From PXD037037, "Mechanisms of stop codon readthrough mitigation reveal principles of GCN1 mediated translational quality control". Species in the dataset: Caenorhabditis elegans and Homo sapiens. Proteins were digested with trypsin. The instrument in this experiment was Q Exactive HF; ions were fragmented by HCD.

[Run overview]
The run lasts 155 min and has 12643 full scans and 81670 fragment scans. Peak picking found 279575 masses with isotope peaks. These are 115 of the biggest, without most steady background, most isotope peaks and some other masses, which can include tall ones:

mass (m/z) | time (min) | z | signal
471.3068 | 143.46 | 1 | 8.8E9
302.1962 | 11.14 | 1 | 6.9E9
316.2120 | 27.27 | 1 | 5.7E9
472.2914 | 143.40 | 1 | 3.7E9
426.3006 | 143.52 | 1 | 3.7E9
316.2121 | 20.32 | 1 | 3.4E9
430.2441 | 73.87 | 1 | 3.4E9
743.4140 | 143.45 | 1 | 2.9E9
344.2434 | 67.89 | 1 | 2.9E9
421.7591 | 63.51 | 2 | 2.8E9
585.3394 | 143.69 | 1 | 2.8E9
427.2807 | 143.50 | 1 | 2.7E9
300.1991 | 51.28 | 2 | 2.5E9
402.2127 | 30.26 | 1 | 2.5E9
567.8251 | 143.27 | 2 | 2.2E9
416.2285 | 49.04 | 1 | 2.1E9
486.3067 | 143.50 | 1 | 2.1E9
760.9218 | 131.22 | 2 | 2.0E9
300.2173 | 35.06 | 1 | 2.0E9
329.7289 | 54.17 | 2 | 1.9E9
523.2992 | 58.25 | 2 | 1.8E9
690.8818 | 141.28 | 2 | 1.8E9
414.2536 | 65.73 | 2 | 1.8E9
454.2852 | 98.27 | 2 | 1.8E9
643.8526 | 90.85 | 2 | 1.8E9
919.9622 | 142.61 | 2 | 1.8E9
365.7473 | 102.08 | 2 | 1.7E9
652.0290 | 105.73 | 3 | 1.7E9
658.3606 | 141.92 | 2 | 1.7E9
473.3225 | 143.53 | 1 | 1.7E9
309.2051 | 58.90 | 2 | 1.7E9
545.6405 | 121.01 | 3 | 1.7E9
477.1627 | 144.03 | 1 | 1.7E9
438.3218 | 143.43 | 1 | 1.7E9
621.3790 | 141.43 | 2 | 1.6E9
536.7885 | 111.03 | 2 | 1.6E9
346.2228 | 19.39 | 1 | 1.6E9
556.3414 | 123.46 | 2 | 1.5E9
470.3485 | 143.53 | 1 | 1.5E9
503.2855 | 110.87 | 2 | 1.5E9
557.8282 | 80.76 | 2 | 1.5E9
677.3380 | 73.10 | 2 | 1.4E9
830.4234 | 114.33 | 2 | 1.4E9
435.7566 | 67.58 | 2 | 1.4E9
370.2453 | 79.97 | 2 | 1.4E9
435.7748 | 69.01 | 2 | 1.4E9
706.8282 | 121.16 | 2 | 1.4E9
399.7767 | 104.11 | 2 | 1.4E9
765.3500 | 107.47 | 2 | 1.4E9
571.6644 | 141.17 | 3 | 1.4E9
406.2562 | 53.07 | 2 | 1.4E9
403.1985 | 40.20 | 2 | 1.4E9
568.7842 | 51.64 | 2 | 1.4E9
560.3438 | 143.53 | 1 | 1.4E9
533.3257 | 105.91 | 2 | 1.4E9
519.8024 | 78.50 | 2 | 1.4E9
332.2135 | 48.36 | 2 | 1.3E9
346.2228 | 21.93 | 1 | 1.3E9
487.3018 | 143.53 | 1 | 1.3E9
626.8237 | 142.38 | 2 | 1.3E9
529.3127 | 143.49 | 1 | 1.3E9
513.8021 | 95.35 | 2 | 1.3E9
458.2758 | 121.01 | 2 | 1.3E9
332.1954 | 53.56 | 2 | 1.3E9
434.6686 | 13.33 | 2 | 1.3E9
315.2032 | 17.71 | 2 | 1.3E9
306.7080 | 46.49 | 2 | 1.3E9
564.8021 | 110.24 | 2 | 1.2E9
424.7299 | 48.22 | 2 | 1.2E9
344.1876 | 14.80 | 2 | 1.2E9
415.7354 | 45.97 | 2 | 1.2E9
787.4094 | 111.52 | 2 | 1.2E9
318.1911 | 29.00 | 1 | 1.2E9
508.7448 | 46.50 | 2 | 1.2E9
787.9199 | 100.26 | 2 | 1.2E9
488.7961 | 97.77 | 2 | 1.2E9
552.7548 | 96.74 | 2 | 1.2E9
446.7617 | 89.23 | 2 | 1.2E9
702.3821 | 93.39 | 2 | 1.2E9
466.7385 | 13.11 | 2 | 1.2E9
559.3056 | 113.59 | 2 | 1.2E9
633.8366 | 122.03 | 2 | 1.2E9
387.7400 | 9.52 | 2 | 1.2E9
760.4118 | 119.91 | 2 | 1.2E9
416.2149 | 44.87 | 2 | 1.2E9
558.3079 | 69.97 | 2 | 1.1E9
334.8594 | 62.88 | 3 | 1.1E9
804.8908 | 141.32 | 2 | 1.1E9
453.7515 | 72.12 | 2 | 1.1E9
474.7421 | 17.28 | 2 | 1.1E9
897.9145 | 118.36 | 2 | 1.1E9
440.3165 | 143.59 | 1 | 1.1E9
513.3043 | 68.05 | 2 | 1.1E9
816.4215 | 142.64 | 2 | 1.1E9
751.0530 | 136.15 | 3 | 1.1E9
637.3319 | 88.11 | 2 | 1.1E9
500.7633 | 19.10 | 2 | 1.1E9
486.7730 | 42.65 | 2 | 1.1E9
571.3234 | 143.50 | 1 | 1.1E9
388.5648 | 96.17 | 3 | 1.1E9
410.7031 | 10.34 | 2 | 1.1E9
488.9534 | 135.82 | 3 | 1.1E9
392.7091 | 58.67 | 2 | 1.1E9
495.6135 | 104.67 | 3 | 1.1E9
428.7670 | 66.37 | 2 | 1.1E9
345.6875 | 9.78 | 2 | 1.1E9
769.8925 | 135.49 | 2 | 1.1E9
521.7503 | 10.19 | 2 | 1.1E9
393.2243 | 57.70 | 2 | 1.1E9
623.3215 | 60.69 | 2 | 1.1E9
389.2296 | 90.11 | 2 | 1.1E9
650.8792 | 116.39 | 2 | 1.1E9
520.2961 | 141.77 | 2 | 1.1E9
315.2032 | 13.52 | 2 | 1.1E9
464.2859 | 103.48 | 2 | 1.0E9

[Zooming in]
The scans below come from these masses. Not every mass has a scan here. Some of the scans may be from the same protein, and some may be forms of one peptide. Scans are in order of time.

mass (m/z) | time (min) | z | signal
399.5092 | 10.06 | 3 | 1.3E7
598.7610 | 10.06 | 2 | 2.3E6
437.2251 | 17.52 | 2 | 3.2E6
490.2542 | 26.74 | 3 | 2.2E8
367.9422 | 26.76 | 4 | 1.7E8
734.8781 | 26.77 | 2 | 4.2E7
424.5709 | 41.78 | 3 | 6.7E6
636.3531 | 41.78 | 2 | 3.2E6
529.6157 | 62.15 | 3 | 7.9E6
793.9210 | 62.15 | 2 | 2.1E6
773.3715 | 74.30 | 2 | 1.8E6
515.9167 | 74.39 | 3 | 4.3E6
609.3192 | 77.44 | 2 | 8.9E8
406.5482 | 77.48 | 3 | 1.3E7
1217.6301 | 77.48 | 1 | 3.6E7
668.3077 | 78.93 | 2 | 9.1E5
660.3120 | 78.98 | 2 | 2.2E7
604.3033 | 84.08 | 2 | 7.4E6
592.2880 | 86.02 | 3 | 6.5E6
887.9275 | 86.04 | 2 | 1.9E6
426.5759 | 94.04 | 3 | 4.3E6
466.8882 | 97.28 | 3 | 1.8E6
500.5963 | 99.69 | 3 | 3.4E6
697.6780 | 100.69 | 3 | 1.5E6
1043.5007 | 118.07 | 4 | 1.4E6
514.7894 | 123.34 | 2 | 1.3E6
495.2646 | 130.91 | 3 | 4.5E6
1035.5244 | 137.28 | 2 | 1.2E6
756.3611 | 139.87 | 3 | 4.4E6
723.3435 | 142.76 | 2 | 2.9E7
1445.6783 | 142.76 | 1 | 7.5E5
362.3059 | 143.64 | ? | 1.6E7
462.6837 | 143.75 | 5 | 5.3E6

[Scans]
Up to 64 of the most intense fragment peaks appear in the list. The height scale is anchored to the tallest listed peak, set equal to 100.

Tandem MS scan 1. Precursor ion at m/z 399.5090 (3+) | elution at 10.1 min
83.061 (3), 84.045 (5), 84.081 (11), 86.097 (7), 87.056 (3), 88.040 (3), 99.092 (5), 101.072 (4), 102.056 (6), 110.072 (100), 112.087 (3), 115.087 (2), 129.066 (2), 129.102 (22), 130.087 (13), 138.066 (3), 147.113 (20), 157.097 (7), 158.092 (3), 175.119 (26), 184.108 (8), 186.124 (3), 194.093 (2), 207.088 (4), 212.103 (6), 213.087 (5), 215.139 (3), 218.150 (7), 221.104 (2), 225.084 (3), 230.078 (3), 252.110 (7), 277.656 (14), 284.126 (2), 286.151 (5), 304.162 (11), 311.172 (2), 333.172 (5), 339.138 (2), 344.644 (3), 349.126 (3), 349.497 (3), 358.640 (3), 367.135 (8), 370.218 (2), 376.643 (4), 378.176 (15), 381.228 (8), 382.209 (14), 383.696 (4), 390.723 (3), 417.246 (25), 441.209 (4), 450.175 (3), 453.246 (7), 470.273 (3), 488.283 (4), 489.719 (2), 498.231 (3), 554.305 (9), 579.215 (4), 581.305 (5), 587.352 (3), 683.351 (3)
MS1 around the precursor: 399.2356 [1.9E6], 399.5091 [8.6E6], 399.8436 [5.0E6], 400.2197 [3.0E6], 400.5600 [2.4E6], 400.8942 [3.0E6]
Peak annotations: 175.119 [y1], 304.162 [y2], 417.246 [y3], 554.305 [y4], 277.656 [y4 2+], 683.351 [y5], 252.110 [b2], 367.135 [b3], 158.092 [y1-NH3], 286.151 [y2-H2O], 333.172 [y5-H2O 2+], 349.126 [b3-H2O], 450.175 [b4-CH4SO], 579.215 [b5-CH4SO], 339.138 [a3], 378.176 [p-CH4SO 3+], 230.078 [ND internal], 84.045 [immonium E-H2O], 86.097 [immonium L/I], 87.056 [immonium N], 88.040 [immonium D], 102.056 [immonium E], 110.072 [immonium H], 112.087 [immonium R-NH3]
Peptide call: HNDM[+15.9949]EHLER (prob. 99%)
Source protein: Serine palmitoyltransferase 1 (sptl-1, P91079)

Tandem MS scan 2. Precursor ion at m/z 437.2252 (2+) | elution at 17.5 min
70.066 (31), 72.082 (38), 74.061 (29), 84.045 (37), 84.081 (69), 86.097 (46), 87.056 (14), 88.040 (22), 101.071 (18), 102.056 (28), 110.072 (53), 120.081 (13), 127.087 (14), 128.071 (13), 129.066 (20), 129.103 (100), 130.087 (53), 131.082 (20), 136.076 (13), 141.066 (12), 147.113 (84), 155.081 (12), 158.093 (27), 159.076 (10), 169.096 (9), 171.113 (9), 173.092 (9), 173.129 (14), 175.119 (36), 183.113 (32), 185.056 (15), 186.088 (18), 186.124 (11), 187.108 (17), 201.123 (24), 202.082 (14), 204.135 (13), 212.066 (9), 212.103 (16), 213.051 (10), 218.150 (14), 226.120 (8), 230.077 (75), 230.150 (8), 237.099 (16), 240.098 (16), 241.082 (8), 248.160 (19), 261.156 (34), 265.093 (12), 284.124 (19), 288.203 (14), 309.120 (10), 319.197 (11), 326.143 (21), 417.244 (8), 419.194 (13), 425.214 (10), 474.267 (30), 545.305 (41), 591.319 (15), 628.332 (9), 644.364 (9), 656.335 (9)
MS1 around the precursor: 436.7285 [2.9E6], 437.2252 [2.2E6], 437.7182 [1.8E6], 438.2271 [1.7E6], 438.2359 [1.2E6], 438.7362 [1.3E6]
Peak annotations: 147.113 [y1], 204.135 [y2], 261.156 [y3], 417.244 [y5], 474.267 [y6], 545.305 [y7], 230.077 [b2], 129.103 [y1-H2O], 130.087 [y1-NH3], 186.124 [y2-H2O], 187.108 [y2-NH3], 212.066 [b2-H2O], 213.051 [b2-NH3], 88.040 [a1], 202.082 [a2], 186.088 [AGG internal], 72.082 [immonium V], 84.081 [immonium K-NH3], 87.056 [immonium N]
Peptide call: DNVAGGVGGK (prob. 98%)
Source protein: Uncharacterized protein (B0205.10, O61747)

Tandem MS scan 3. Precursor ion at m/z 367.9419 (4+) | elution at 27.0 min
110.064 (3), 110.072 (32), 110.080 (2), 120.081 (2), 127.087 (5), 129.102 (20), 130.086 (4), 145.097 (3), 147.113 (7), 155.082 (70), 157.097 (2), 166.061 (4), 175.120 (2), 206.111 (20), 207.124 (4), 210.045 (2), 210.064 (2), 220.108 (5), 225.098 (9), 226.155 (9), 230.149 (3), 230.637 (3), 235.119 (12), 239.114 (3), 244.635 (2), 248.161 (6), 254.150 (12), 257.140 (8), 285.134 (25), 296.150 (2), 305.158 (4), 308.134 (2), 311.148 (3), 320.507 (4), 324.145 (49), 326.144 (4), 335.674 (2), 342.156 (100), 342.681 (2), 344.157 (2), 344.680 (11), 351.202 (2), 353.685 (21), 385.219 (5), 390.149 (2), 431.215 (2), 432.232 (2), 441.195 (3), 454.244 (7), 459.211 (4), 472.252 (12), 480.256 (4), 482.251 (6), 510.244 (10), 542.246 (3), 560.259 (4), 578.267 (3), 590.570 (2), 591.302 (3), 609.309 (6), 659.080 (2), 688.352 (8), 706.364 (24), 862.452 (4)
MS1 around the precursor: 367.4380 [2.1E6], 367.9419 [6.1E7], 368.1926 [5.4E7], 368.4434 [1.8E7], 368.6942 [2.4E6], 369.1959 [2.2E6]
Peak annotations: 147.113 [y1], 248.161 [y2], 385.219 [y3], 472.252 [y4], 609.309 [y5], 305.158 [y5 2+], 706.364 [y6], 353.685 [y6 2+], 862.452 [y8], 480.256 [y9 2+], 320.507 [y9 3+], 285.134 [b2], 342.156 [b3], 220.108 [b4 2+], 510.244 [b5], 129.102 [y1-H2O], 130.086 [y1-NH3], 230.149 [y2-H2O], 454.244 [y4-H2O], 591.302 [y5-H2O], 296.150 [y5-H2O 2+], 688.352 [y6-H2O], 344.680 [y6-H2O 2+], 324.145 [b3-H2O], 257.140 [a2], 482.251 [a5], 127.087 [GP-CO internal], 155.082 [GP internal], 157.097 [GV internal], 207.124 [PH-CO internal], 225.098 [HS internal], 235.119 [PH internal], 239.114 [HT internal], 254.150 [PGV internal], 308.134 [SHT-H2O internal], 326.144 [SHT internal], 351.202 [PGVP internal], 459.211 [PHSH internal], 560.259 [PHSHT internal], 110.072 [immonium H], 120.081 [immonium F]
Peptide call: HFGPAPGVPHSHTK (prob. 99%)
Source protein: Large ribosomal subunit protein eL18 (rpl-18, O45946)

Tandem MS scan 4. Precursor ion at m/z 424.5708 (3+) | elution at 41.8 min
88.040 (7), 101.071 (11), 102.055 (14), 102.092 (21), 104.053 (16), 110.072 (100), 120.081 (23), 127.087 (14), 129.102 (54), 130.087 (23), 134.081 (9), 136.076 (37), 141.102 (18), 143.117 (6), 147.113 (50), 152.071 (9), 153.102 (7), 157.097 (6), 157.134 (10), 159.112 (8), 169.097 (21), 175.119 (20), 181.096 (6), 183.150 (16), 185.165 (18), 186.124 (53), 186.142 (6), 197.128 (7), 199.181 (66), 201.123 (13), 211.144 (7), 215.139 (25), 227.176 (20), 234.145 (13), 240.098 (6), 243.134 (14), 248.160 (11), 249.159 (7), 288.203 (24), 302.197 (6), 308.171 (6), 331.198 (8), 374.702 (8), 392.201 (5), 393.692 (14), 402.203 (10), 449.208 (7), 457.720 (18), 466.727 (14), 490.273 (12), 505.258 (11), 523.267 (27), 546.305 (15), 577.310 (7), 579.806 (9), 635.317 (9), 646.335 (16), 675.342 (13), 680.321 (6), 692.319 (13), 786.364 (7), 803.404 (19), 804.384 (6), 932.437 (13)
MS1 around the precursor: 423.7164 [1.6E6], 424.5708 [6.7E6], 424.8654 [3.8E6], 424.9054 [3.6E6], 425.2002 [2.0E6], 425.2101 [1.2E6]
Peak annotations: 147.113 [y1], 546.305 [y4], 675.342 [y5], 803.404 [y6], 402.203 [y6 2+], 932.437 [y7], 466.727 [y7 2+], 523.267 [y8 2+], 579.806 [y9 2+], 227.176 [b2], 129.102 [y1-H2O], 130.087 [y1-NH3], 786.364 [y6-NH3], 393.692 [y6-NH3 2+], 457.720 [y7-H2O 2+], 199.181 [a2], 88.040 [immonium D], 101.071 [immonium Q], 102.055 [immonium E]
Peptide call: LLLEQEQRDK (prob. 99%)
Source protein: Serine palmitoyltransferase 1 (sptl-1, P91079)

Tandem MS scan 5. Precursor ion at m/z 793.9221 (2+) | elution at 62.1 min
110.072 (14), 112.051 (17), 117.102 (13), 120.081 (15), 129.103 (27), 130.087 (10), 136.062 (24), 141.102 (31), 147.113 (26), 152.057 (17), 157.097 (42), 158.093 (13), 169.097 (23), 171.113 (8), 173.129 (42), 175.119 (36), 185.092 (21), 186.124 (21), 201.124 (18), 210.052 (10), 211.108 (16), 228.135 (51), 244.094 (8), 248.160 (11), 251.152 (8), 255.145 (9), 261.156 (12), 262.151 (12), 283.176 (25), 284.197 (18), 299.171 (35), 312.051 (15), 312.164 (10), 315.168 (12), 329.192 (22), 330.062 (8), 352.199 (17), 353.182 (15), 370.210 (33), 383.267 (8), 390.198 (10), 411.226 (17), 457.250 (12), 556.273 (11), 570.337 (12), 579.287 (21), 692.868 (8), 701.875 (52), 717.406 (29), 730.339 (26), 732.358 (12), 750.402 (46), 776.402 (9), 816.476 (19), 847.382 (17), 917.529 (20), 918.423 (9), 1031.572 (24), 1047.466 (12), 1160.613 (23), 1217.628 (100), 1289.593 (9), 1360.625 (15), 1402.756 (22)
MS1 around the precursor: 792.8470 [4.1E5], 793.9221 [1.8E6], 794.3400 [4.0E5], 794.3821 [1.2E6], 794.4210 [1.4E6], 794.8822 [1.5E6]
Peak annotations: 175.119 [y1], 329.192 [y3], 457.250 [y4], 570.337 [y5], 717.406 [y6], 816.476 [y7], 917.529 [y8], 1031.572 [y9], 1160.613 [y10], 1217.628 [y11], 1402.756 [y12], 701.875 [y12 2+], 750.402 [y13 2+], 185.092 [b2], 370.210 [b3], 556.273 [b5], 158.093 [y1-NH3], 255.145 [y2-NH3], 312.164 [y3-NH3], 692.868 [y12-H2O 2+], 352.199 [b3-H2O], 353.182 [b3-NH3], 157.097 [a2], 173.129 [TV-CO internal], 201.124 [TV internal], 244.094 [EN internal], 283.176 [PK[+57.0215] internal], 299.171 [LQG internal], 315.168 [NTV internal], 120.081 [immonium F]
Peptide call: SPK[+57.0215]GENTVFLQGPR (prob. 90%)
Source protein: Large ribosomal subunit protein eL18 (rpl-18, O45946)

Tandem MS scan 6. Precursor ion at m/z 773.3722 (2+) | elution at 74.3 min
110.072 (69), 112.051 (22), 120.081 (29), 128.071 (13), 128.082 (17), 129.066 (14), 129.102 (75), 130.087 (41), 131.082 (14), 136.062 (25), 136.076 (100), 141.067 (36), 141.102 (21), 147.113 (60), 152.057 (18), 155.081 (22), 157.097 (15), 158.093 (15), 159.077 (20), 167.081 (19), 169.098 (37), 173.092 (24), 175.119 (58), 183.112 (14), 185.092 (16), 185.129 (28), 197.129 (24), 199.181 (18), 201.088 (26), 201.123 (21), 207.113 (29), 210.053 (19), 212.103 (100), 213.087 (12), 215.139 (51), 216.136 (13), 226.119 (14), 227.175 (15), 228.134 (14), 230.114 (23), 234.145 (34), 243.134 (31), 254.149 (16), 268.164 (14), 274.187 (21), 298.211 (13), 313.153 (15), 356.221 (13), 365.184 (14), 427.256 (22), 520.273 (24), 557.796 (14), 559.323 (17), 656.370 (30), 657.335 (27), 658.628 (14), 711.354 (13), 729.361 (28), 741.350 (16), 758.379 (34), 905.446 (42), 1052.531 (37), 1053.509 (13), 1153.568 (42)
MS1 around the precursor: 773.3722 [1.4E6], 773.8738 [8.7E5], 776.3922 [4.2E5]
Peak annotations: 147.113 [y1], 234.145 [y2], 520.273 [y5], 657.335 [y6], 758.379 [y7], 905.446 [y8], 1153.568 [y10], 159.077 [b2], 230.114 [b3], 129.102 [y1-H2O], 130.087 [y1-NH3], 216.136 [y2-H2O], 741.350 [y7-NH3], 141.067 [b2-H2O], 212.103 [b3-H2O], 131.082 [a2], 155.081 [TA-H2O internal], 173.092 [TA internal], 110.072 [immonium H], 120.081 [immonium F], 136.076 [immonium Y]
Peptide call: GTAYTFFTHTNASK (prob. 99%)
Source protein: RNA helicase (ddx-17, Q9XUW5)

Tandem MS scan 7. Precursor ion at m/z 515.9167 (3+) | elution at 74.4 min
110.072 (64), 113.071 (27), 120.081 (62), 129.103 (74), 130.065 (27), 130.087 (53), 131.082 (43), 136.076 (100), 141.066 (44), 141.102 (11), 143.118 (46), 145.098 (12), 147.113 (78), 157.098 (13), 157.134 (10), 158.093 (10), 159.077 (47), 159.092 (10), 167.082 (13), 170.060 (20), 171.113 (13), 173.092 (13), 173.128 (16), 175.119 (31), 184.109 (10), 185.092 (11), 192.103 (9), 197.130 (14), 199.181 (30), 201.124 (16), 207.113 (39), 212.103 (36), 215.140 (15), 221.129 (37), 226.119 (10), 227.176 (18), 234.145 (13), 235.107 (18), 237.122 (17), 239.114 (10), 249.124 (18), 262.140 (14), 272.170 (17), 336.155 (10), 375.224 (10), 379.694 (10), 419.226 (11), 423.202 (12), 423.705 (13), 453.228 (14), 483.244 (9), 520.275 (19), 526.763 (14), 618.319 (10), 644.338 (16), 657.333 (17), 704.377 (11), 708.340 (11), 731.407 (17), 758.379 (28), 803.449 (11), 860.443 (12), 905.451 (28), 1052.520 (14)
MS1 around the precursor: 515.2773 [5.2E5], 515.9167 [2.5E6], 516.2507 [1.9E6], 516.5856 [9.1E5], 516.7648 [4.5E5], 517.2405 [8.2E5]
Same neutral mass as scan 6, in a different charge state and at about the same time. The peaks in common include scan 6's b2, y1, y2, y5, y6, y7 and y8.
Peak annotations: 147.113 [y1], 234.145 [y2], 419.226 [y4], 520.275 [y5], 657.333 [y6], 758.379 [y7], 379.694 [y7 2+], 905.451 [y8], 453.228 [y8 2+], 1052.520 [y9], 526.763 [y9 2+], 159.077 [b2], 129.103 [y1-H2O], 130.087 [y1-NH3], 141.066 [b2-H2O], 212.103 [b3-H2O], 131.082 [a2], 145.098 [TA-CO internal], 173.092 [TA internal], 207.113 [AY-CO internal], 221.129 [TF-CO internal], 235.107 [AY internal], 239.114 [TH internal], 249.124 [TF internal], 336.155 [TAY internal], 110.072 [immonium H], 120.081 [immonium F], 136.076 [immonium Y]
Peptide call: GTAYTFFTHTNASK (prob. 99%)
Source protein: RNA helicase (ddx-17, Q9XUW5)

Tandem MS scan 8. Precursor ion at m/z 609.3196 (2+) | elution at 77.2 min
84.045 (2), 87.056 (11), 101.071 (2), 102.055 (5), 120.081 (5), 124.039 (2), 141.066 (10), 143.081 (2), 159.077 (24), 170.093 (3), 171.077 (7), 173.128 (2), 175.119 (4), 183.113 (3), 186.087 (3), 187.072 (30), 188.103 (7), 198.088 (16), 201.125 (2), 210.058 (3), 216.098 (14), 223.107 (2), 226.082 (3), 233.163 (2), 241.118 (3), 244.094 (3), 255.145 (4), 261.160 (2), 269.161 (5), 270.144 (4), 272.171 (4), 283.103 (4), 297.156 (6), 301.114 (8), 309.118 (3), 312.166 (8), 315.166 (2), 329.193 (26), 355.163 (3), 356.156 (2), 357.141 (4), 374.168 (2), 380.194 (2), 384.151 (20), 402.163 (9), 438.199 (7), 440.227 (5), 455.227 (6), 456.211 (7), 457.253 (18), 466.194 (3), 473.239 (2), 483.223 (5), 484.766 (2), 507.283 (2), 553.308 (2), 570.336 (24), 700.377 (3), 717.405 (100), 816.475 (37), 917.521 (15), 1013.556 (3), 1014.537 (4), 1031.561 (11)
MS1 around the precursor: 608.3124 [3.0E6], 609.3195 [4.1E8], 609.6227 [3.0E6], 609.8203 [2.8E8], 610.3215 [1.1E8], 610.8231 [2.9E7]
Relative to scan 5, this peptide measures about 369.20 Da lighter. Recurring here: that scan's y1, y3, y4, y5, y6, y7, y8 and y9. Shifted by that mass: scan 5's b5 to 187.072 (b2 here).
Peak annotations: 175.119 [y1], 272.171 [y2], 329.193 [y3], 457.253 [y4], 570.336 [y5], 717.405 [y6], 816.475 [y7], 917.521 [y8], 1031.561 [y9], 187.072 [b2], 301.114 [b3], 402.163 [b4], 255.145 [y2-NH3], 312.166 [y3-NH3], 440.227 [y4-NH3], 553.308 [y5-NH3], 700.377 [y6-NH3], 1013.556 [y9-H2O], 1014.537 [y9-NH3], 507.283 [y9-H2O 2+], 283.103 [b3-H2O], 384.151 [b4-H2O], 483.223 [b5-H2O], 159.077 [a2], 374.168 [a4], 173.128 [TV-CO internal], 183.113 [TV-H2O internal], 186.087 [QG internal], 188.103 [NT-CO internal], 198.088 [NT-H2O internal], 201.125 [TV internal], 216.098 [NT internal], 226.082 [EN-H2O internal], 233.163 [FL-CO internal], 244.094 [EN internal], 261.160 [FL internal], 297.156 [NTV-H2O internal], 315.166 [NTV internal], 84.045 [immonium E-H2O], 87.056 [immonium N], 101.071 [immonium Q], 102.055 [immonium E], 120.081 [immonium F]
Peptide call: GENTVFLQGPR (prob. 99%)
Source protein: Large ribosomal subunit protein eL18 (rpl-18, O45946)

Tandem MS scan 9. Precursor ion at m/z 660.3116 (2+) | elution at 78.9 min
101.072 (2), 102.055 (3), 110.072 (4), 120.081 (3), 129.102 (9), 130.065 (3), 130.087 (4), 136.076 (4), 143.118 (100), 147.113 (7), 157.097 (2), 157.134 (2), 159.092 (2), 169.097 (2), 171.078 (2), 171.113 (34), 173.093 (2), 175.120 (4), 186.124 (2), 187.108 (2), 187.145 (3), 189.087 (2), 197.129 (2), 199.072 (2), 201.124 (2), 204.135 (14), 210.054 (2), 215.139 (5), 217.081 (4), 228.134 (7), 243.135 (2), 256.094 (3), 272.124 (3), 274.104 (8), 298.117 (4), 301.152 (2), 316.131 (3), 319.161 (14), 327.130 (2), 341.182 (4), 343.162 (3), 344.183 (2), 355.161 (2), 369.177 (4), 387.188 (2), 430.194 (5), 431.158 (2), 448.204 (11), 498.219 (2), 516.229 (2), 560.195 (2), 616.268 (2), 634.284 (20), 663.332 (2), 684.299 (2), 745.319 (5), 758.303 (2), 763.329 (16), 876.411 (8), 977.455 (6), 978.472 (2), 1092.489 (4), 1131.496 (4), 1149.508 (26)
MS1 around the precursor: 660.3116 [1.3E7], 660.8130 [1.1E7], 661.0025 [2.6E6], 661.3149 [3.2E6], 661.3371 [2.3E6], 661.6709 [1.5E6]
Peak annotations: 147.113 [y1], 204.135 [y2], 319.161 [y3], 448.204 [y4], 634.284 [y5], 763.329 [y6], 876.411 [y7], 977.455 [y8], 1092.489 [y9], 1149.508 [y10], 171.113 [b2], 228.134 [b3], 343.162 [b4], 129.102 [y1-H2O], 130.087 [y1-NH3], 186.124 [y2-H2O], 187.108 [y2-NH3], 301.152 [y3-H2O], 430.194 [y4-H2O], 616.268 [y5-H2O], 745.319 [y6-H2O], 1131.496 [y10-H2O], 143.118 [a2], 157.097 [VG internal], 187.145 [TI-CO internal], 189.087 [DT-CO internal], 197.129 [TI-H2O internal], 199.072 [DT-H2O internal], 215.139 [TI internal], 217.081 [DT internal], 243.135 [IE internal], 256.094 [GDT-H2O internal], 272.124 [VGD internal], 274.104 [GDT internal], 298.117 [EW-H2O internal], 316.131 [EW internal], 344.183 [TIE internal], 387.188 [GDTI internal], 431.158 [WED internal], 102.055 [immonium E], 159.092 [immonium W]
Peptide call: AVGDTIEWEDGK (prob. 99%)
Source protein: Nucleosome assembly protein 1-like 1 (nap-1, Q19007)

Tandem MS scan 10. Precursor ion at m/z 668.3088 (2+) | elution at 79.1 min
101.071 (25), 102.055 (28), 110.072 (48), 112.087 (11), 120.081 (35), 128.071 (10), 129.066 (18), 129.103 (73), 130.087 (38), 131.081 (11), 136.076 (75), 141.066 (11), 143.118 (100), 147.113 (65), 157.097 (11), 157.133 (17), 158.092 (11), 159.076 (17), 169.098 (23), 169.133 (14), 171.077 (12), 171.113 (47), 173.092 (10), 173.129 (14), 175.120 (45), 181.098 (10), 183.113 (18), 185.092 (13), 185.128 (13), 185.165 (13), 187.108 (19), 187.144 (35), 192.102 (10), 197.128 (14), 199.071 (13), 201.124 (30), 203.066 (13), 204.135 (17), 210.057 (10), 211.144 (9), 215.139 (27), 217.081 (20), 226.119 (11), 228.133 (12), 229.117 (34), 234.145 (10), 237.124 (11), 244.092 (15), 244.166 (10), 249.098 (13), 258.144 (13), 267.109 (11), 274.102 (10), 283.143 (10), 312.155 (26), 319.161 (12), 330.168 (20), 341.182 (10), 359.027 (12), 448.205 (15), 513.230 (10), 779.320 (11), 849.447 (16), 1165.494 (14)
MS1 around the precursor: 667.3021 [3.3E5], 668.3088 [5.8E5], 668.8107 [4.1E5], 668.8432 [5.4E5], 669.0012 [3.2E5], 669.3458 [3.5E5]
Compared with scan 9, this peptide measures about 15.99 Da heavier. Shared peaks include scan 9's b2, b3, y1, y2, y3 and y4. Shifted by that mass: scan 9's y6 to 779.320, y10 to 1165.494.
Peak annotations: 147.113 [y1], 204.135 [y2], 319.161 [y3], 448.205 [y4], 779.320 [y6], 1165.494 [y10], 171.113 [b2], 228.133 [b3], 129.103 [y1-H2O], 130.087 [y1-NH3], 187.108 [y2-NH3], 143.118 [a2], 274.102 [GDT internal], 312.155 [DTI-H2O internal], 330.168 [DTI internal], 102.055 [immonium E]
Peptide call: AVGDTIEW[+15.9949]EDGK (prob. 75%); something else (prob. 25%)
Source protein: Nucleosome assembly protein 1-like 1 (nap-1, Q19007), if the peptide is right

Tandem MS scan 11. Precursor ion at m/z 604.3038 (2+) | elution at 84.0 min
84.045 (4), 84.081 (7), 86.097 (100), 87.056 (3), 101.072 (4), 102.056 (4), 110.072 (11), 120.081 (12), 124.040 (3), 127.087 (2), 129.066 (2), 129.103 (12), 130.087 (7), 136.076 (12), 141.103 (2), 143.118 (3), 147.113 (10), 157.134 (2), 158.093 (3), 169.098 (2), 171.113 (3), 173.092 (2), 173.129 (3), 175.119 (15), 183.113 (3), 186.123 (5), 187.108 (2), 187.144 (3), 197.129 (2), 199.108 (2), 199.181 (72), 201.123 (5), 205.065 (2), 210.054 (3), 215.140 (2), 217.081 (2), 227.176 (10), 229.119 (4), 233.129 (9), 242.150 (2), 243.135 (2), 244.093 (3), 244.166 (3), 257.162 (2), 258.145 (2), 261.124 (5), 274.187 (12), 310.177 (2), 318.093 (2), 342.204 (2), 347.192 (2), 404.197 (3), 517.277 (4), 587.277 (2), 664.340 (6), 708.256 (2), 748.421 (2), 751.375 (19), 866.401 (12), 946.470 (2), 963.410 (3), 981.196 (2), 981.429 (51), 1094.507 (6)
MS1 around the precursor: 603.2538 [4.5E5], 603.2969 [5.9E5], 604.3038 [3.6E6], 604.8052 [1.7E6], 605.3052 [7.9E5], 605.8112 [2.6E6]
Peak annotations: 175.119 [y1], 274.187 [y2], 517.277 [y4], 664.340 [y5], 751.375 [y6], 866.401 [y7], 981.429 [y8], 1094.507 [y9], 227.176 [b2], 342.204 [b3], 158.093 [y1-NH3], 257.162 [y2-NH3], 963.410 [y8-H2O], 199.181 [a2], 201.123 [ID-CO internal], 229.119 [ID internal], 244.093 [NE internal], 318.093 [DDS internal], 84.045 [immonium E-H2O], 86.097 [immonium L/I], 87.056 [immonium N], 102.056 [immonium E], 120.081 [immonium F]
Peptide call: LIDDSFNEVR (prob. 99%)
Source protein: PDZ domain-containing protein (CELE_ZK1321.4, G5EDL9)

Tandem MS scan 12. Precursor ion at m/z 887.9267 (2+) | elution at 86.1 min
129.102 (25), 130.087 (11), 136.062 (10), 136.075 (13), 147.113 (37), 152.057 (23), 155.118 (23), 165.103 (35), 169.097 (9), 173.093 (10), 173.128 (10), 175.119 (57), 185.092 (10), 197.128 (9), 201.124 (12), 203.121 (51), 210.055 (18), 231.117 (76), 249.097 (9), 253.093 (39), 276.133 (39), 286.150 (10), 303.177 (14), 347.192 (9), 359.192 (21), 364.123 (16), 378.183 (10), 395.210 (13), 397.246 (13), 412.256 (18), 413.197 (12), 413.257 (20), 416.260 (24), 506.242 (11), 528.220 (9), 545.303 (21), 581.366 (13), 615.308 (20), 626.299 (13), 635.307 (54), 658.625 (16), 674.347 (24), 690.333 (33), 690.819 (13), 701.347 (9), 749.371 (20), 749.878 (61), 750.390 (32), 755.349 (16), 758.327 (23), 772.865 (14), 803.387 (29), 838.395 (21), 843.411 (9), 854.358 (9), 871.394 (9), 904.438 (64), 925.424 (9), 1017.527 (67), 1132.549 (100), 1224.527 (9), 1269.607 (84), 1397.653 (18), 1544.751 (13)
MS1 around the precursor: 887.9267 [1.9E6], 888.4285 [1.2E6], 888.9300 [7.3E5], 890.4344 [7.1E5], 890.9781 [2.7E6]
Peak annotations: 175.119 [y1], 303.177 [y2], 416.260 [y3], 545.303 [y4], 674.347 [y5], 803.387 [y6], 904.438 [y7], 1017.527 [y8], 1132.549 [y9], 1269.607 [y10], 635.307 [y10 2+], 1397.653 [y11], 1544.751 [y12], 772.865 [y12 2+], 838.395 [y13 2+], 231.117 [b2], 378.183 [b3], 506.242 [b4], 758.327 [b6], 286.150 [y2-NH3], 626.299 [y10-H2O 2+], 690.333 [y11-H2O 2+], 690.819 [y11-NH3 2+], 203.121 [a2], 253.093 [HD internal], 276.133 [FQ internal], 528.220 [FQHD internal]
Peptide call: VMFQHDLTEEEIQR (prob. 99%)
Source protein: Serine palmitoyltransferase 1 (sptl-1, P91079)

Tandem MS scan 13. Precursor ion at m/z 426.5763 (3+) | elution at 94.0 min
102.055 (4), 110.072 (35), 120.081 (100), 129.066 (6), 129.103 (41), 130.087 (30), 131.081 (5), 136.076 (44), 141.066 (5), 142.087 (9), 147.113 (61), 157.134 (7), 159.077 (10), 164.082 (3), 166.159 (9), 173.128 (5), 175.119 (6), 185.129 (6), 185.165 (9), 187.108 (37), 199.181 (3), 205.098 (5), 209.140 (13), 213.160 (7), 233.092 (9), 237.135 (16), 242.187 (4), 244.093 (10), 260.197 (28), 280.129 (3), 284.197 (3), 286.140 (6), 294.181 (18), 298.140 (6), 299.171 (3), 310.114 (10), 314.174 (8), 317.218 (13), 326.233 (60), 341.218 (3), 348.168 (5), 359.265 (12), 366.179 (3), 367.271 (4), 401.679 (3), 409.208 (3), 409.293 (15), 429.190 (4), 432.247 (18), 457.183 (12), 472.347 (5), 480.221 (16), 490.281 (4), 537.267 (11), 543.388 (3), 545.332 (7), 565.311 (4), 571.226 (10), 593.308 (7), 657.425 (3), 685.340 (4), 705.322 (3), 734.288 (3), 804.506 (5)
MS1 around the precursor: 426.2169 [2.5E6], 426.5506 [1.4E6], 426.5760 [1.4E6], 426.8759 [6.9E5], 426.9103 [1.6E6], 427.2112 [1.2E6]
Peak annotations: 147.113 [y1], 260.197 [y2], 359.265 [y3], 472.347 [y4], 543.388 [y5], 657.425 [y6], 804.506 [y7], 159.077 [b2], 129.103 [y1-H2O], 130.087 [y1-NH3], 242.187 [y2-H2O], 141.066 [b2-H2O], 131.081 [a2], 284.197 [AIV internal], 299.171 [NAI internal], 102.055 [immonium E], 120.081 [immonium F]
Peptide call: TGEK[+58.0055]FNAIVLK (prob. 75%); something else (prob. 25%)
Source protein: Large ribosomal subunit protein eL18 (rpl-18, O45946), if the peptide is right

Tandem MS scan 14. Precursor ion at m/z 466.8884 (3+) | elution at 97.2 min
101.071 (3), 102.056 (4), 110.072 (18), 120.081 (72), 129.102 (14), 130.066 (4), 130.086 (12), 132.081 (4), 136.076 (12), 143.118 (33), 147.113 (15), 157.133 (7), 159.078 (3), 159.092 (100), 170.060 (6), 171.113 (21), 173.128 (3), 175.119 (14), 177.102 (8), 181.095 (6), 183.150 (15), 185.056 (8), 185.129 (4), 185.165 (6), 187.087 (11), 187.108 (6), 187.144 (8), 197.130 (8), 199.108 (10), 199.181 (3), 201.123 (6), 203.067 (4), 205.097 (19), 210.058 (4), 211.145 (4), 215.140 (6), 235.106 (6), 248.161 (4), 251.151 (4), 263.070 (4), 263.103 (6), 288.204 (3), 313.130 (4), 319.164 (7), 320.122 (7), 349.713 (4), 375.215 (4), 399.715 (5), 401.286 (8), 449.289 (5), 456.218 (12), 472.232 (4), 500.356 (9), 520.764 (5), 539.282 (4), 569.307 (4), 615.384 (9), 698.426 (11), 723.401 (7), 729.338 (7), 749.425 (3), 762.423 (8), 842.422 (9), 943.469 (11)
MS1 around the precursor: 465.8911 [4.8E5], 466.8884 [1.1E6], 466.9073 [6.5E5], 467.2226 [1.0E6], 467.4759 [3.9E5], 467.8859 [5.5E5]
Peak annotations: 147.113 [y1], 319.164 [y3], 456.218 [y4], 569.307 [y5], 729.338 [y6], 842.422 [y7], 943.469 [y8], 472.232 [y8 2+], 520.764 [y9 2+], 129.102 [y1-H2O], 130.086 [y1-NH3], 110.072 [immonium H], 159.092 [immonium W]
Peptide call: DGWPTLC[+57.0215]IHGDK (prob. 99%)
Source protein: RNA helicase (ddx-17, Q9XUW5)

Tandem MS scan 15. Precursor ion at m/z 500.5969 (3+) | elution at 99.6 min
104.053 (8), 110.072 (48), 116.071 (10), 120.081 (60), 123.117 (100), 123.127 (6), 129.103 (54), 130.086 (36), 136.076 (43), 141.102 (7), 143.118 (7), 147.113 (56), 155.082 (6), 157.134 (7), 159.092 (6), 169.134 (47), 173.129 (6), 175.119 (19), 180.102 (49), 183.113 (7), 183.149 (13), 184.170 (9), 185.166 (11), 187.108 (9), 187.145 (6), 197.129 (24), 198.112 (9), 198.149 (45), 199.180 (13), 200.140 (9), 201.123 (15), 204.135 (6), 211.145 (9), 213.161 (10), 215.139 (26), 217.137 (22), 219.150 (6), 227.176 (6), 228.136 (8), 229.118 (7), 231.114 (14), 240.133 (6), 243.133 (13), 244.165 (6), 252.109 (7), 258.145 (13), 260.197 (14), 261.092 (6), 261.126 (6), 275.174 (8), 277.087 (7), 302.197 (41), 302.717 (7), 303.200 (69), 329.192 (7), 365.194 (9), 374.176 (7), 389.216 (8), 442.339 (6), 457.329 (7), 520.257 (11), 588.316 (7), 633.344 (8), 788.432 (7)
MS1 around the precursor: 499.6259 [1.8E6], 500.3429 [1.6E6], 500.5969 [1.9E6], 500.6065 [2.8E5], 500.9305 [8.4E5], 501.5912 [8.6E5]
Peak annotations: 147.113 [y1], 275.174 [y2], 389.216 [y3], 520.257 [y4], 633.344 [y5], 261.126 [b2], 129.103 [y1-H2O], 130.086 [y1-NH3], 258.145 [y2-NH3], 197.129 [b2-CH4SO], 104.053 [immonium M], 110.072 [immonium H]
Peptide call: LM[+15.9949]ELLNHIMNQK (prob. 90%); LMELLNHIM[+15.9949]NQK (prob. 10%)
Source protein: RNA helicase (ddx-17, Q9XUW5)

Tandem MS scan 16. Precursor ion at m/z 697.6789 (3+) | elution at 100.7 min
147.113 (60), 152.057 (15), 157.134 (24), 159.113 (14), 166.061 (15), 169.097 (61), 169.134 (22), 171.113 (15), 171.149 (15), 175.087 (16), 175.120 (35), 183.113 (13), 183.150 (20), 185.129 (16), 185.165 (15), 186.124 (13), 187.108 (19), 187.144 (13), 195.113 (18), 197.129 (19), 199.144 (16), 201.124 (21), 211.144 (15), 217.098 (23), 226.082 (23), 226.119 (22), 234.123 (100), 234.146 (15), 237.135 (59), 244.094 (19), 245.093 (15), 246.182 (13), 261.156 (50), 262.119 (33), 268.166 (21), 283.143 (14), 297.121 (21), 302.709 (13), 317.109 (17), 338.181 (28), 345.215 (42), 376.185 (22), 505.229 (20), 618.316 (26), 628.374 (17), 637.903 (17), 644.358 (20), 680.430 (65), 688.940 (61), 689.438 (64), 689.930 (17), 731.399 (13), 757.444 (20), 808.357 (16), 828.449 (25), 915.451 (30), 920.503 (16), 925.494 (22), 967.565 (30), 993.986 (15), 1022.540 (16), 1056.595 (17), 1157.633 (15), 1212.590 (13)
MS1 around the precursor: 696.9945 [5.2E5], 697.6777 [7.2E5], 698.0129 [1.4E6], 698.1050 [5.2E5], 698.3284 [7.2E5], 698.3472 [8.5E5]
Peak annotations: 147.113 [y1], 261.156 [y2], 376.185 [y3], 505.229 [y4], 618.316 [y5], 731.399 [y6], 828.449 [y7], 925.494 [y8], 1022.540 [y9], 915.451 [y16 2+], 262.119 [b2], 245.093 [b2-NH3], 234.123 [a2]
Peptide call: NFSNFSDRTPPPIIEDNK (prob. 99%)
Source protein: Cytochrome P450 (cyp-25a3, Q1HB05)

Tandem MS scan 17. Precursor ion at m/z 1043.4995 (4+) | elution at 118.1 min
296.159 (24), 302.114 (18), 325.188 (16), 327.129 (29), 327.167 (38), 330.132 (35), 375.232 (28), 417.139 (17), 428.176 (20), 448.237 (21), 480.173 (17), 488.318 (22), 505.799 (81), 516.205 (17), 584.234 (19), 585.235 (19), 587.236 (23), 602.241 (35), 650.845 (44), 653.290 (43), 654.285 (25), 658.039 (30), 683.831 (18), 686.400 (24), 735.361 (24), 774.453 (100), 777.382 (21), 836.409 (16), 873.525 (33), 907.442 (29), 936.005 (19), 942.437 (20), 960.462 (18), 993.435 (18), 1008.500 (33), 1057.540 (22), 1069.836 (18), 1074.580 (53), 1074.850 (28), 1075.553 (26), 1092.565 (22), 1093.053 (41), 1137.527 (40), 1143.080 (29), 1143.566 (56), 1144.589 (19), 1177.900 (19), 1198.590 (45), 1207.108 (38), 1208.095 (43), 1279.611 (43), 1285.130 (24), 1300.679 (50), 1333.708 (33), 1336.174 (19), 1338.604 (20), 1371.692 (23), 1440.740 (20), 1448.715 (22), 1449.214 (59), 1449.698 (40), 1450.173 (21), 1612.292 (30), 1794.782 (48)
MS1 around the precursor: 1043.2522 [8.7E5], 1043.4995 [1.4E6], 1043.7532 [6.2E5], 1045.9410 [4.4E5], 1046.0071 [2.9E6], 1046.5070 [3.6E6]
Peak annotations: 375.232 [y3], 488.318 [y4], 774.453 [y7], 873.525 [y8], 1074.580 [y10], 1300.679 [y12], 650.845 [y12 2+], 1057.540 [y19 2+], 1093.053 [y20 2+], 1143.566 [y21 2+], 1336.174 [y25 2+], 1449.214 [y27 2+], 1612.292 [y30 2+], 735.361 [y14-NH3 2+], 1198.590 [y22-H2O 2+], 327.129 [b4-H2O], 602.241 [b7-H2O], 327.167 [TPQ internal], 428.176 [TPND internal], 653.290 [PQTPND internal]
Peptide call: GESASSTPQTPNDPETGVQTAN[+0.9840]EIRNDAPESNVNTALSIR with an M+2 precursor (prob. 40%); GESASSTPQTPNDPETGVQTANEIRN[+0.9840]DAPESNVNTALSIR with an M+2 precursor (prob. 30%); GESASSTPQTPN[+0.9840]DPETGVQTANEIRNDAPESNVNTALSIR with an M+2 precursor (prob. 10%); GESASSTPQTPNDPETGVQTANEIRNDAPESNVNTALSIR with an M+3 precursor (prob. 5%); something else (prob. 15%)
Source protein: Uncharacterized protein (B0205.10, O61747)

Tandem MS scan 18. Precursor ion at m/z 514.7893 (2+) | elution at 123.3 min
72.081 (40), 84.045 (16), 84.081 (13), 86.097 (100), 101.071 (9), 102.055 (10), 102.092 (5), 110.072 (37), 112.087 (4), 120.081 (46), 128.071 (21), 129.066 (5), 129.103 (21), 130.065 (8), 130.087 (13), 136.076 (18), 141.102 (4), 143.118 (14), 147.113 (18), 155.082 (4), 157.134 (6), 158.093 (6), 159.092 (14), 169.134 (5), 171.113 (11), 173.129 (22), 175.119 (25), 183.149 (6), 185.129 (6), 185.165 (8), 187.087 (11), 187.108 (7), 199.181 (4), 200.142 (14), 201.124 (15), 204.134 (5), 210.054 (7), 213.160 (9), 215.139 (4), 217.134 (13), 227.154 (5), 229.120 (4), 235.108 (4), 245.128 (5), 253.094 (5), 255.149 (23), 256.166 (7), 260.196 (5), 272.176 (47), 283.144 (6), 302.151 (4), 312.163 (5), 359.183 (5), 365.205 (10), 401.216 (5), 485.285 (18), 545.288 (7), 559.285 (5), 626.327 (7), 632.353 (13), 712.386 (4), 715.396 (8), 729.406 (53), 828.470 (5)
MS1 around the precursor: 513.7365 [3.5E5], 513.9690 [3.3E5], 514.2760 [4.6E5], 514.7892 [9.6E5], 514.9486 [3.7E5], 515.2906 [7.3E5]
Peak annotations: 175.119 [y1], 272.176 [y2], 485.285 [y5], 632.353 [y6], 729.406 [y7], 365.205 [y7 2+], 158.093 [y1-NH3], 255.149 [y2-NH3], 712.386 [y7-NH3], 155.082 [GP internal], 217.134 [PF-CO internal], 245.128 [PF internal], 302.151 [PFG internal], 401.216 [PFGV internal], 72.081 [immonium V], 86.097 [immonium L/I], 112.087 [immonium R-NH3], 120.081 [immonium F], 159.092 [immonium W]
Peptide call: WIPFGVGPR (prob. 85%); something else (prob. 15%)
Source protein: Cytochrome P450 (cyp-25a3, Q1HB05)

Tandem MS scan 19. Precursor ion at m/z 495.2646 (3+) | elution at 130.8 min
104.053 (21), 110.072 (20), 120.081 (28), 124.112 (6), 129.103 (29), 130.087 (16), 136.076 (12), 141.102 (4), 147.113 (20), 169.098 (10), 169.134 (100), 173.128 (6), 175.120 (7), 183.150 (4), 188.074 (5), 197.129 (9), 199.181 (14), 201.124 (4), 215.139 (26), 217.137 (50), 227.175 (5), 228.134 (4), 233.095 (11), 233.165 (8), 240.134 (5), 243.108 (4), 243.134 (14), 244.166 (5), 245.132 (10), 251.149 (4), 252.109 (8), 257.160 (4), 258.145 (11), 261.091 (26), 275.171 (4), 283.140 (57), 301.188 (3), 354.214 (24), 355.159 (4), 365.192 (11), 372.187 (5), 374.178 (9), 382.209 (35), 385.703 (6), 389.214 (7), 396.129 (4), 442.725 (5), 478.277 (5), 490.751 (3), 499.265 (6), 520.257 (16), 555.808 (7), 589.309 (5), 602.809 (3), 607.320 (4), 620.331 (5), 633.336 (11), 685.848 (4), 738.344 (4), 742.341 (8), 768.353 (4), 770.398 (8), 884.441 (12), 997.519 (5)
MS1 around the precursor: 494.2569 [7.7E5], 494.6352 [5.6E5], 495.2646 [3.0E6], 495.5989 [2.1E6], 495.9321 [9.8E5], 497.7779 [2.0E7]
Compared with scan 15, this peptide measures about 16.00 Da lighter. Shared peaks include scan 15's y1, y2, y3, y4 and y5. Moved by the same mass: scan 15's b2 to 245.132.
Peak annotations: 147.113 [y1], 275.171 [y2], 389.214 [y3], 520.257 [y4], 633.336 [y5], 770.398 [y6], 385.703 [y6 2+], 884.441 [y7], 442.725 [y7 2+], 997.519 [y8], 499.265 [y8 2+], 555.808 [y9 2+], 620.331 [y10 2+], 685.848 [y11 2+], 245.132 [b2], 374.178 [b3], 129.103 [y1-H2O], 130.087 [y1-NH3], 257.160 [y2-H2O], 258.145 [y2-NH3], 372.187 [y3-NH3], 490.751 [y8-NH3 2+], 217.137 [a2], 365.192 [LNH internal], 478.277 [LLNH internal], 104.053 [immonium M], 110.072 [immonium H]
Peptide call: LMELLNHIMNQK (prob. 99%)
Source protein: RNA helicase (ddx-17, Q9XUW5)

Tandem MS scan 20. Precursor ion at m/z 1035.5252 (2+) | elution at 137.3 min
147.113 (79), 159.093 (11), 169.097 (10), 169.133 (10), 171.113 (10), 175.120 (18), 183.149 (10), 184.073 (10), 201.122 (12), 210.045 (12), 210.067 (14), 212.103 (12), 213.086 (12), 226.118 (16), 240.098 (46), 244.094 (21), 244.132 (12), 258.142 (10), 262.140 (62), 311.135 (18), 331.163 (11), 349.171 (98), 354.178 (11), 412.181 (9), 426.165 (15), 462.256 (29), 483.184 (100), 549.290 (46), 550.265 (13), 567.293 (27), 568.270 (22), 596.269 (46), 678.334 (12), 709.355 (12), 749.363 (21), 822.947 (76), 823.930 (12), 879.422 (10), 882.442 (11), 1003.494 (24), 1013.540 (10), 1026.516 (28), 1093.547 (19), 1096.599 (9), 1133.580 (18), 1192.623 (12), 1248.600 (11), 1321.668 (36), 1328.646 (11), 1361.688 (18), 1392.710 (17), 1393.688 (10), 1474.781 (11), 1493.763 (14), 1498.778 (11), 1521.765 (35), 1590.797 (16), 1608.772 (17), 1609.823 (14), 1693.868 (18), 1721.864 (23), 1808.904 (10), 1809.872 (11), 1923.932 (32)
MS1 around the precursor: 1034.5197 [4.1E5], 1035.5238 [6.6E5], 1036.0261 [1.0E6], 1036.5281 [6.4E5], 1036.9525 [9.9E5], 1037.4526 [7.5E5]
Peak annotations: 147.113 [y1], 262.140 [y2], 349.171 [y3], 462.256 [y4], 549.290 [y5], 678.334 [y6], 749.363 [y7], 1133.580 [y10], 567.293 [y10 2+], 1248.600 [y11], 1361.688 [y12], 1474.781 [y13], 822.947 [y15 2+], 240.098 [b2], 311.135 [b3], 426.165 [b4], 483.184 [b5], 596.269 [b6], 709.355 [b7], 1093.547 [b10], 1192.623 [b11], 1321.668 [b12], 1392.710 [b13], 1521.765 [b14], 1608.772 [b15], 1721.864 [b16], 1808.904 [b17], 1923.932 [b18], 244.132 [y2-H2O], 331.163 [y3-H2O], 1590.797 [b15-H2O], 212.103 [a2], 568.270 [a6], 1493.763 [a14], 1693.868 [a16], 1026.516 [p-H2O 2+], 171.113 [GL internal], 201.122 [SL internal], 244.094 [ADG internal]
Peptide call: [-17.0265]-QQADGLIIDRVEAESLSDK (prob. 99%)
Source protein: PDZ domain-containing protein (CELE_ZK1321.4, G5EDL9)

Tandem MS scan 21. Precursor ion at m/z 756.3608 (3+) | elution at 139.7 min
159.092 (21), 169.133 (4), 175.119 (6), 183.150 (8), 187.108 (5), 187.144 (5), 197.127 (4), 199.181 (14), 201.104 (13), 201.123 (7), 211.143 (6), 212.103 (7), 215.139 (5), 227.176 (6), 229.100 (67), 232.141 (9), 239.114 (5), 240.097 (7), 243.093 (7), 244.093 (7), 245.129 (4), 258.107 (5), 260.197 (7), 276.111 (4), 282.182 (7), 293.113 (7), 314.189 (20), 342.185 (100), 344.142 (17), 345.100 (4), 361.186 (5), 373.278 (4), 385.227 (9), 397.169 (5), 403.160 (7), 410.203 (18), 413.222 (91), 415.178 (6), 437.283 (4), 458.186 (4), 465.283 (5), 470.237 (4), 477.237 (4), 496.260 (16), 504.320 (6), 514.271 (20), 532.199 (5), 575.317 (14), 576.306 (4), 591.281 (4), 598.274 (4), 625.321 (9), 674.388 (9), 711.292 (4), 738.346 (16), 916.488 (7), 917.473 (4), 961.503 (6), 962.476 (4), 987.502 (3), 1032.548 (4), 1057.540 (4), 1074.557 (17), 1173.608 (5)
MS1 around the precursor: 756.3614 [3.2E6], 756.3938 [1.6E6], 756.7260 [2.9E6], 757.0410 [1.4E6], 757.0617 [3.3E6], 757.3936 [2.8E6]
Peak annotations: 175.119 [y1], 232.141 [y2], 361.186 [y3], 575.317 [y5], 674.388 [y6], 916.488 [y8], 1074.557 [y10], 1173.608 [y11], 258.107 [b2], 1057.540 [y10-NH3], 240.097 [b2-H2O], 403.160 [b3-H2O], 532.199 [b4-H2O], 159.092 [immonium W]
Peptide call: EQYEIDQ[+0.9840]WVSANQVTLEGR with an M+1 precursor (prob. 85%); something else (prob. 15%)
Source protein: RNA helicase (ddx-17, Q9XUW5)

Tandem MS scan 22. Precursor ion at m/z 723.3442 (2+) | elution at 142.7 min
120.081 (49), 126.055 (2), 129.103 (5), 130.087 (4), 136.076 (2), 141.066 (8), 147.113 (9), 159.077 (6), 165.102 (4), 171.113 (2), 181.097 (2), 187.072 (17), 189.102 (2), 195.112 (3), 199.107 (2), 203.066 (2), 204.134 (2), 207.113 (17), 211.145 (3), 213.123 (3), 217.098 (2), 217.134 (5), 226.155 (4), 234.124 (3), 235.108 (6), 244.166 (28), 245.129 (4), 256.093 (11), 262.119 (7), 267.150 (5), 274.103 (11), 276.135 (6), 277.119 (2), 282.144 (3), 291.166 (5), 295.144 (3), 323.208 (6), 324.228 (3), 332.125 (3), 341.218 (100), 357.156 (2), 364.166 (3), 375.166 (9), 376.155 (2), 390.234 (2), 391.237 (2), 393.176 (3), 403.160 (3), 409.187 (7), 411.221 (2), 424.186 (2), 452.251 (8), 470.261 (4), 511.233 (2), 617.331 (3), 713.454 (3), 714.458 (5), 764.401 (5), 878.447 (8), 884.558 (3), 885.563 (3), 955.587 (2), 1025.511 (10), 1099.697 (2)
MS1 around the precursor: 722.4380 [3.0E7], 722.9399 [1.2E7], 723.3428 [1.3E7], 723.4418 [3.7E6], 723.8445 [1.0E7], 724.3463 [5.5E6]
Peak annotations: 147.113 [y1], 244.166 [y2], 341.218 [y3], 470.261 [y4], 617.331 [y5], 764.401 [y6], 878.447 [y7], 1025.511 [y8], 187.072 [b2], 274.103 [b3], 129.103 [y1-H2O], 130.087 [y1-NH3], 226.155 [y2-H2O], 323.208 [y3-H2O], 452.251 [y4-H2O], 256.093 [b3-H2O], 403.160 [b4-H2O], 159.077 [a2], 195.112 [PP internal], 203.066 [DS internal], 207.113 [SF-CO internal], 217.098 [SF-H2O internal], 234.124 [FN-CO internal], 235.108 [SF internal], 262.119 [FN internal], 267.150 [FF-CO internal], 277.119 [FE internal], 295.144 [FF internal], 409.187 [FFN internal], 424.186 [FFE internal], 120.081 [immonium F]
Peptide call: ADSFFNFFEPPK (prob. 99%)
Source protein: Nucleosome assembly protein 1-like 1 (nap-1, Q19007)

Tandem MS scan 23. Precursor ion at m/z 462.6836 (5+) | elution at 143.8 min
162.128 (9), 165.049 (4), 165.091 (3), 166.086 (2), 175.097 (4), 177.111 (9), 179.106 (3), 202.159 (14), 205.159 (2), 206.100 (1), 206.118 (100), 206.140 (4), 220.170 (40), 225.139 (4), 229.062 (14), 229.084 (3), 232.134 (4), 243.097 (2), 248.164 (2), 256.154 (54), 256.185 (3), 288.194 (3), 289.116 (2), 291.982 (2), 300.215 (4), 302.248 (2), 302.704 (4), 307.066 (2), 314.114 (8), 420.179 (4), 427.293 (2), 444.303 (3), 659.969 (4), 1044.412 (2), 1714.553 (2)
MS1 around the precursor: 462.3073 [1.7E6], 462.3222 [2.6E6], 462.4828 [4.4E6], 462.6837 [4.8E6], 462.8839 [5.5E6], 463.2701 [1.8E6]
Peak annotations: no ion series assigned
Peptide call: no reliable match

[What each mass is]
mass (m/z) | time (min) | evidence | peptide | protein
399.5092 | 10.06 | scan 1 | HNDM[+15.9949]EHLER | sptl-1
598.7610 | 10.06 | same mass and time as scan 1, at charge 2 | HNDM[+15.9949]EHLER | sptl-1
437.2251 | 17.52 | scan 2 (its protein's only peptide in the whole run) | DNVAGGVGGK | Uncharacterized protein (O61747) (rests on one peptide)
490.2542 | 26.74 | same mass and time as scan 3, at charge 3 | HFGPAPGVPHSHTK | rpl-18
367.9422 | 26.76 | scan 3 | HFGPAPGVPHSHTK | rpl-18
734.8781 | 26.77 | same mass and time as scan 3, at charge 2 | HFGPAPGVPHSHTK | rpl-18
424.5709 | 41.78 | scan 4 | LLLEQEQRDK | sptl-1
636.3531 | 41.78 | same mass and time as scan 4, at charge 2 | LLLEQEQRDK | sptl-1
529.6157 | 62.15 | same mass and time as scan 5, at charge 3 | SPK[+57.0215]GENTVFLQGPR | rpl-18
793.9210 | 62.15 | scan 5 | SPK[+57.0215]GENTVFLQGPR | rpl-18
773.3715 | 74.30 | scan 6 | GTAYTFFTHTNASK | ddx-17
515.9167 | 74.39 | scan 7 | GTAYTFFTHTNASK | ddx-17
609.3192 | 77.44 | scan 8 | GENTVFLQGPR | rpl-18
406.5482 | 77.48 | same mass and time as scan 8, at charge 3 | GENTVFLQGPR | rpl-18
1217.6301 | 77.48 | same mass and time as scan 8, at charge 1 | GENTVFLQGPR | rpl-18
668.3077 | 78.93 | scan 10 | AVGDTIEW[+15.9949]EDGK (uncertain) | nap-1, if the peptide is right
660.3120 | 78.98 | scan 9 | AVGDTIEWEDGK | nap-1
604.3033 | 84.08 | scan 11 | LIDDSFNEVR | PDZ domain-containing protein (G5EDL9)
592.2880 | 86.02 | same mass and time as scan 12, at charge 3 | VMFQHDLTEEEIQR | sptl-1
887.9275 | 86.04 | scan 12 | VMFQHDLTEEEIQR | sptl-1
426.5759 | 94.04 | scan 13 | TGEK[+58.0055]FNAIVLK (uncertain) | rpl-18, if the peptide is right
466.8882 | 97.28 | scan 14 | DGWPTLC[+57.0215]IHGDK | ddx-17
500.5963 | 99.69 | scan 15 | LM[+15.9949]ELLNHIMNQK (site uncertain) | ddx-17
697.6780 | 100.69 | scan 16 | NFSNFSDRTPPPIIEDNK | cyp-25a3
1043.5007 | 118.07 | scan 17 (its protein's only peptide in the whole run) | GESASSTPQTPNDPETGVQTAN[+0.9840]EIRNDAPESNVNTALSIR with an M+2 precursor (uncertain) | Uncharacterized protein (O61747) (rests on one peptide)
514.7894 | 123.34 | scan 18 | WIPFGVGPR | cyp-25a3
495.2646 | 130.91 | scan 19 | LMELLNHIMNQK | ddx-17
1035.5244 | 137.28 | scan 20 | [-17.0265]-QQADGLIIDRVEAESLSDK | PDZ domain-containing protein (G5EDL9)
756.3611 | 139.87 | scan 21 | EQYEIDQ[+0.9840]WVSANQVTLEGR with an M+1 precursor | ddx-17
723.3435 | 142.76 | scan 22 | ADSFFNFFEPPK | nap-1
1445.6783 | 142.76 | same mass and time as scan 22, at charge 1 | ADSFFNFFEPPK | nap-1
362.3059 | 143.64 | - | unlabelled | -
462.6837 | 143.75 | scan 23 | unlabelled | -

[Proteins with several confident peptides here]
- Scans 1, 4 and 12: 3 peptides of Serine palmitoyltransferase 1 (sptl-1, P91079). These scans cover residues 199-217 and 433-446 of its 458 residues.
- Scans 2 and 17: 2 peptides of Uncharacterized protein (B0205.10, O61747). These scans cover residues 215-224 and 285-324 of its 455 residues.
- Scans 3, 5 and 8: 3 peptides of Large ribosomal subunit protein eL18 (rpl-18, O45946). These scans cover residues 130-143 and 151-164 of its 188 residues. Scan 13 may belong here too.
- Scans 6, 7, 14, 15, 19 and 21: 4 peptides of RNA helicase (ddx-17, Q9XUW5). These scans cover residues 105-123, 364-375, 399-410 and 474-487 of its 561 residues.
- Scans 9 and 22: 2 peptides of Nucleosome assembly protein 1-like 1 (nap-1, Q19007). These scans cover residues 199-210 and 237-248 of its 316 residues. Scan 10 may belong here too.
- Scans 11 and 20: 2 peptides of PDZ domain-containing protein (CELE_ZK1321.4, G5EDL9). These scans cover residues 31-49 and 77-86 of its 429 residues.
- Scans 16 and 18: 2 peptides of Cytochrome P450 (cyp-25a3, Q1HB05). These scans cover residues 103-120 and 437-445 of its 502 residues.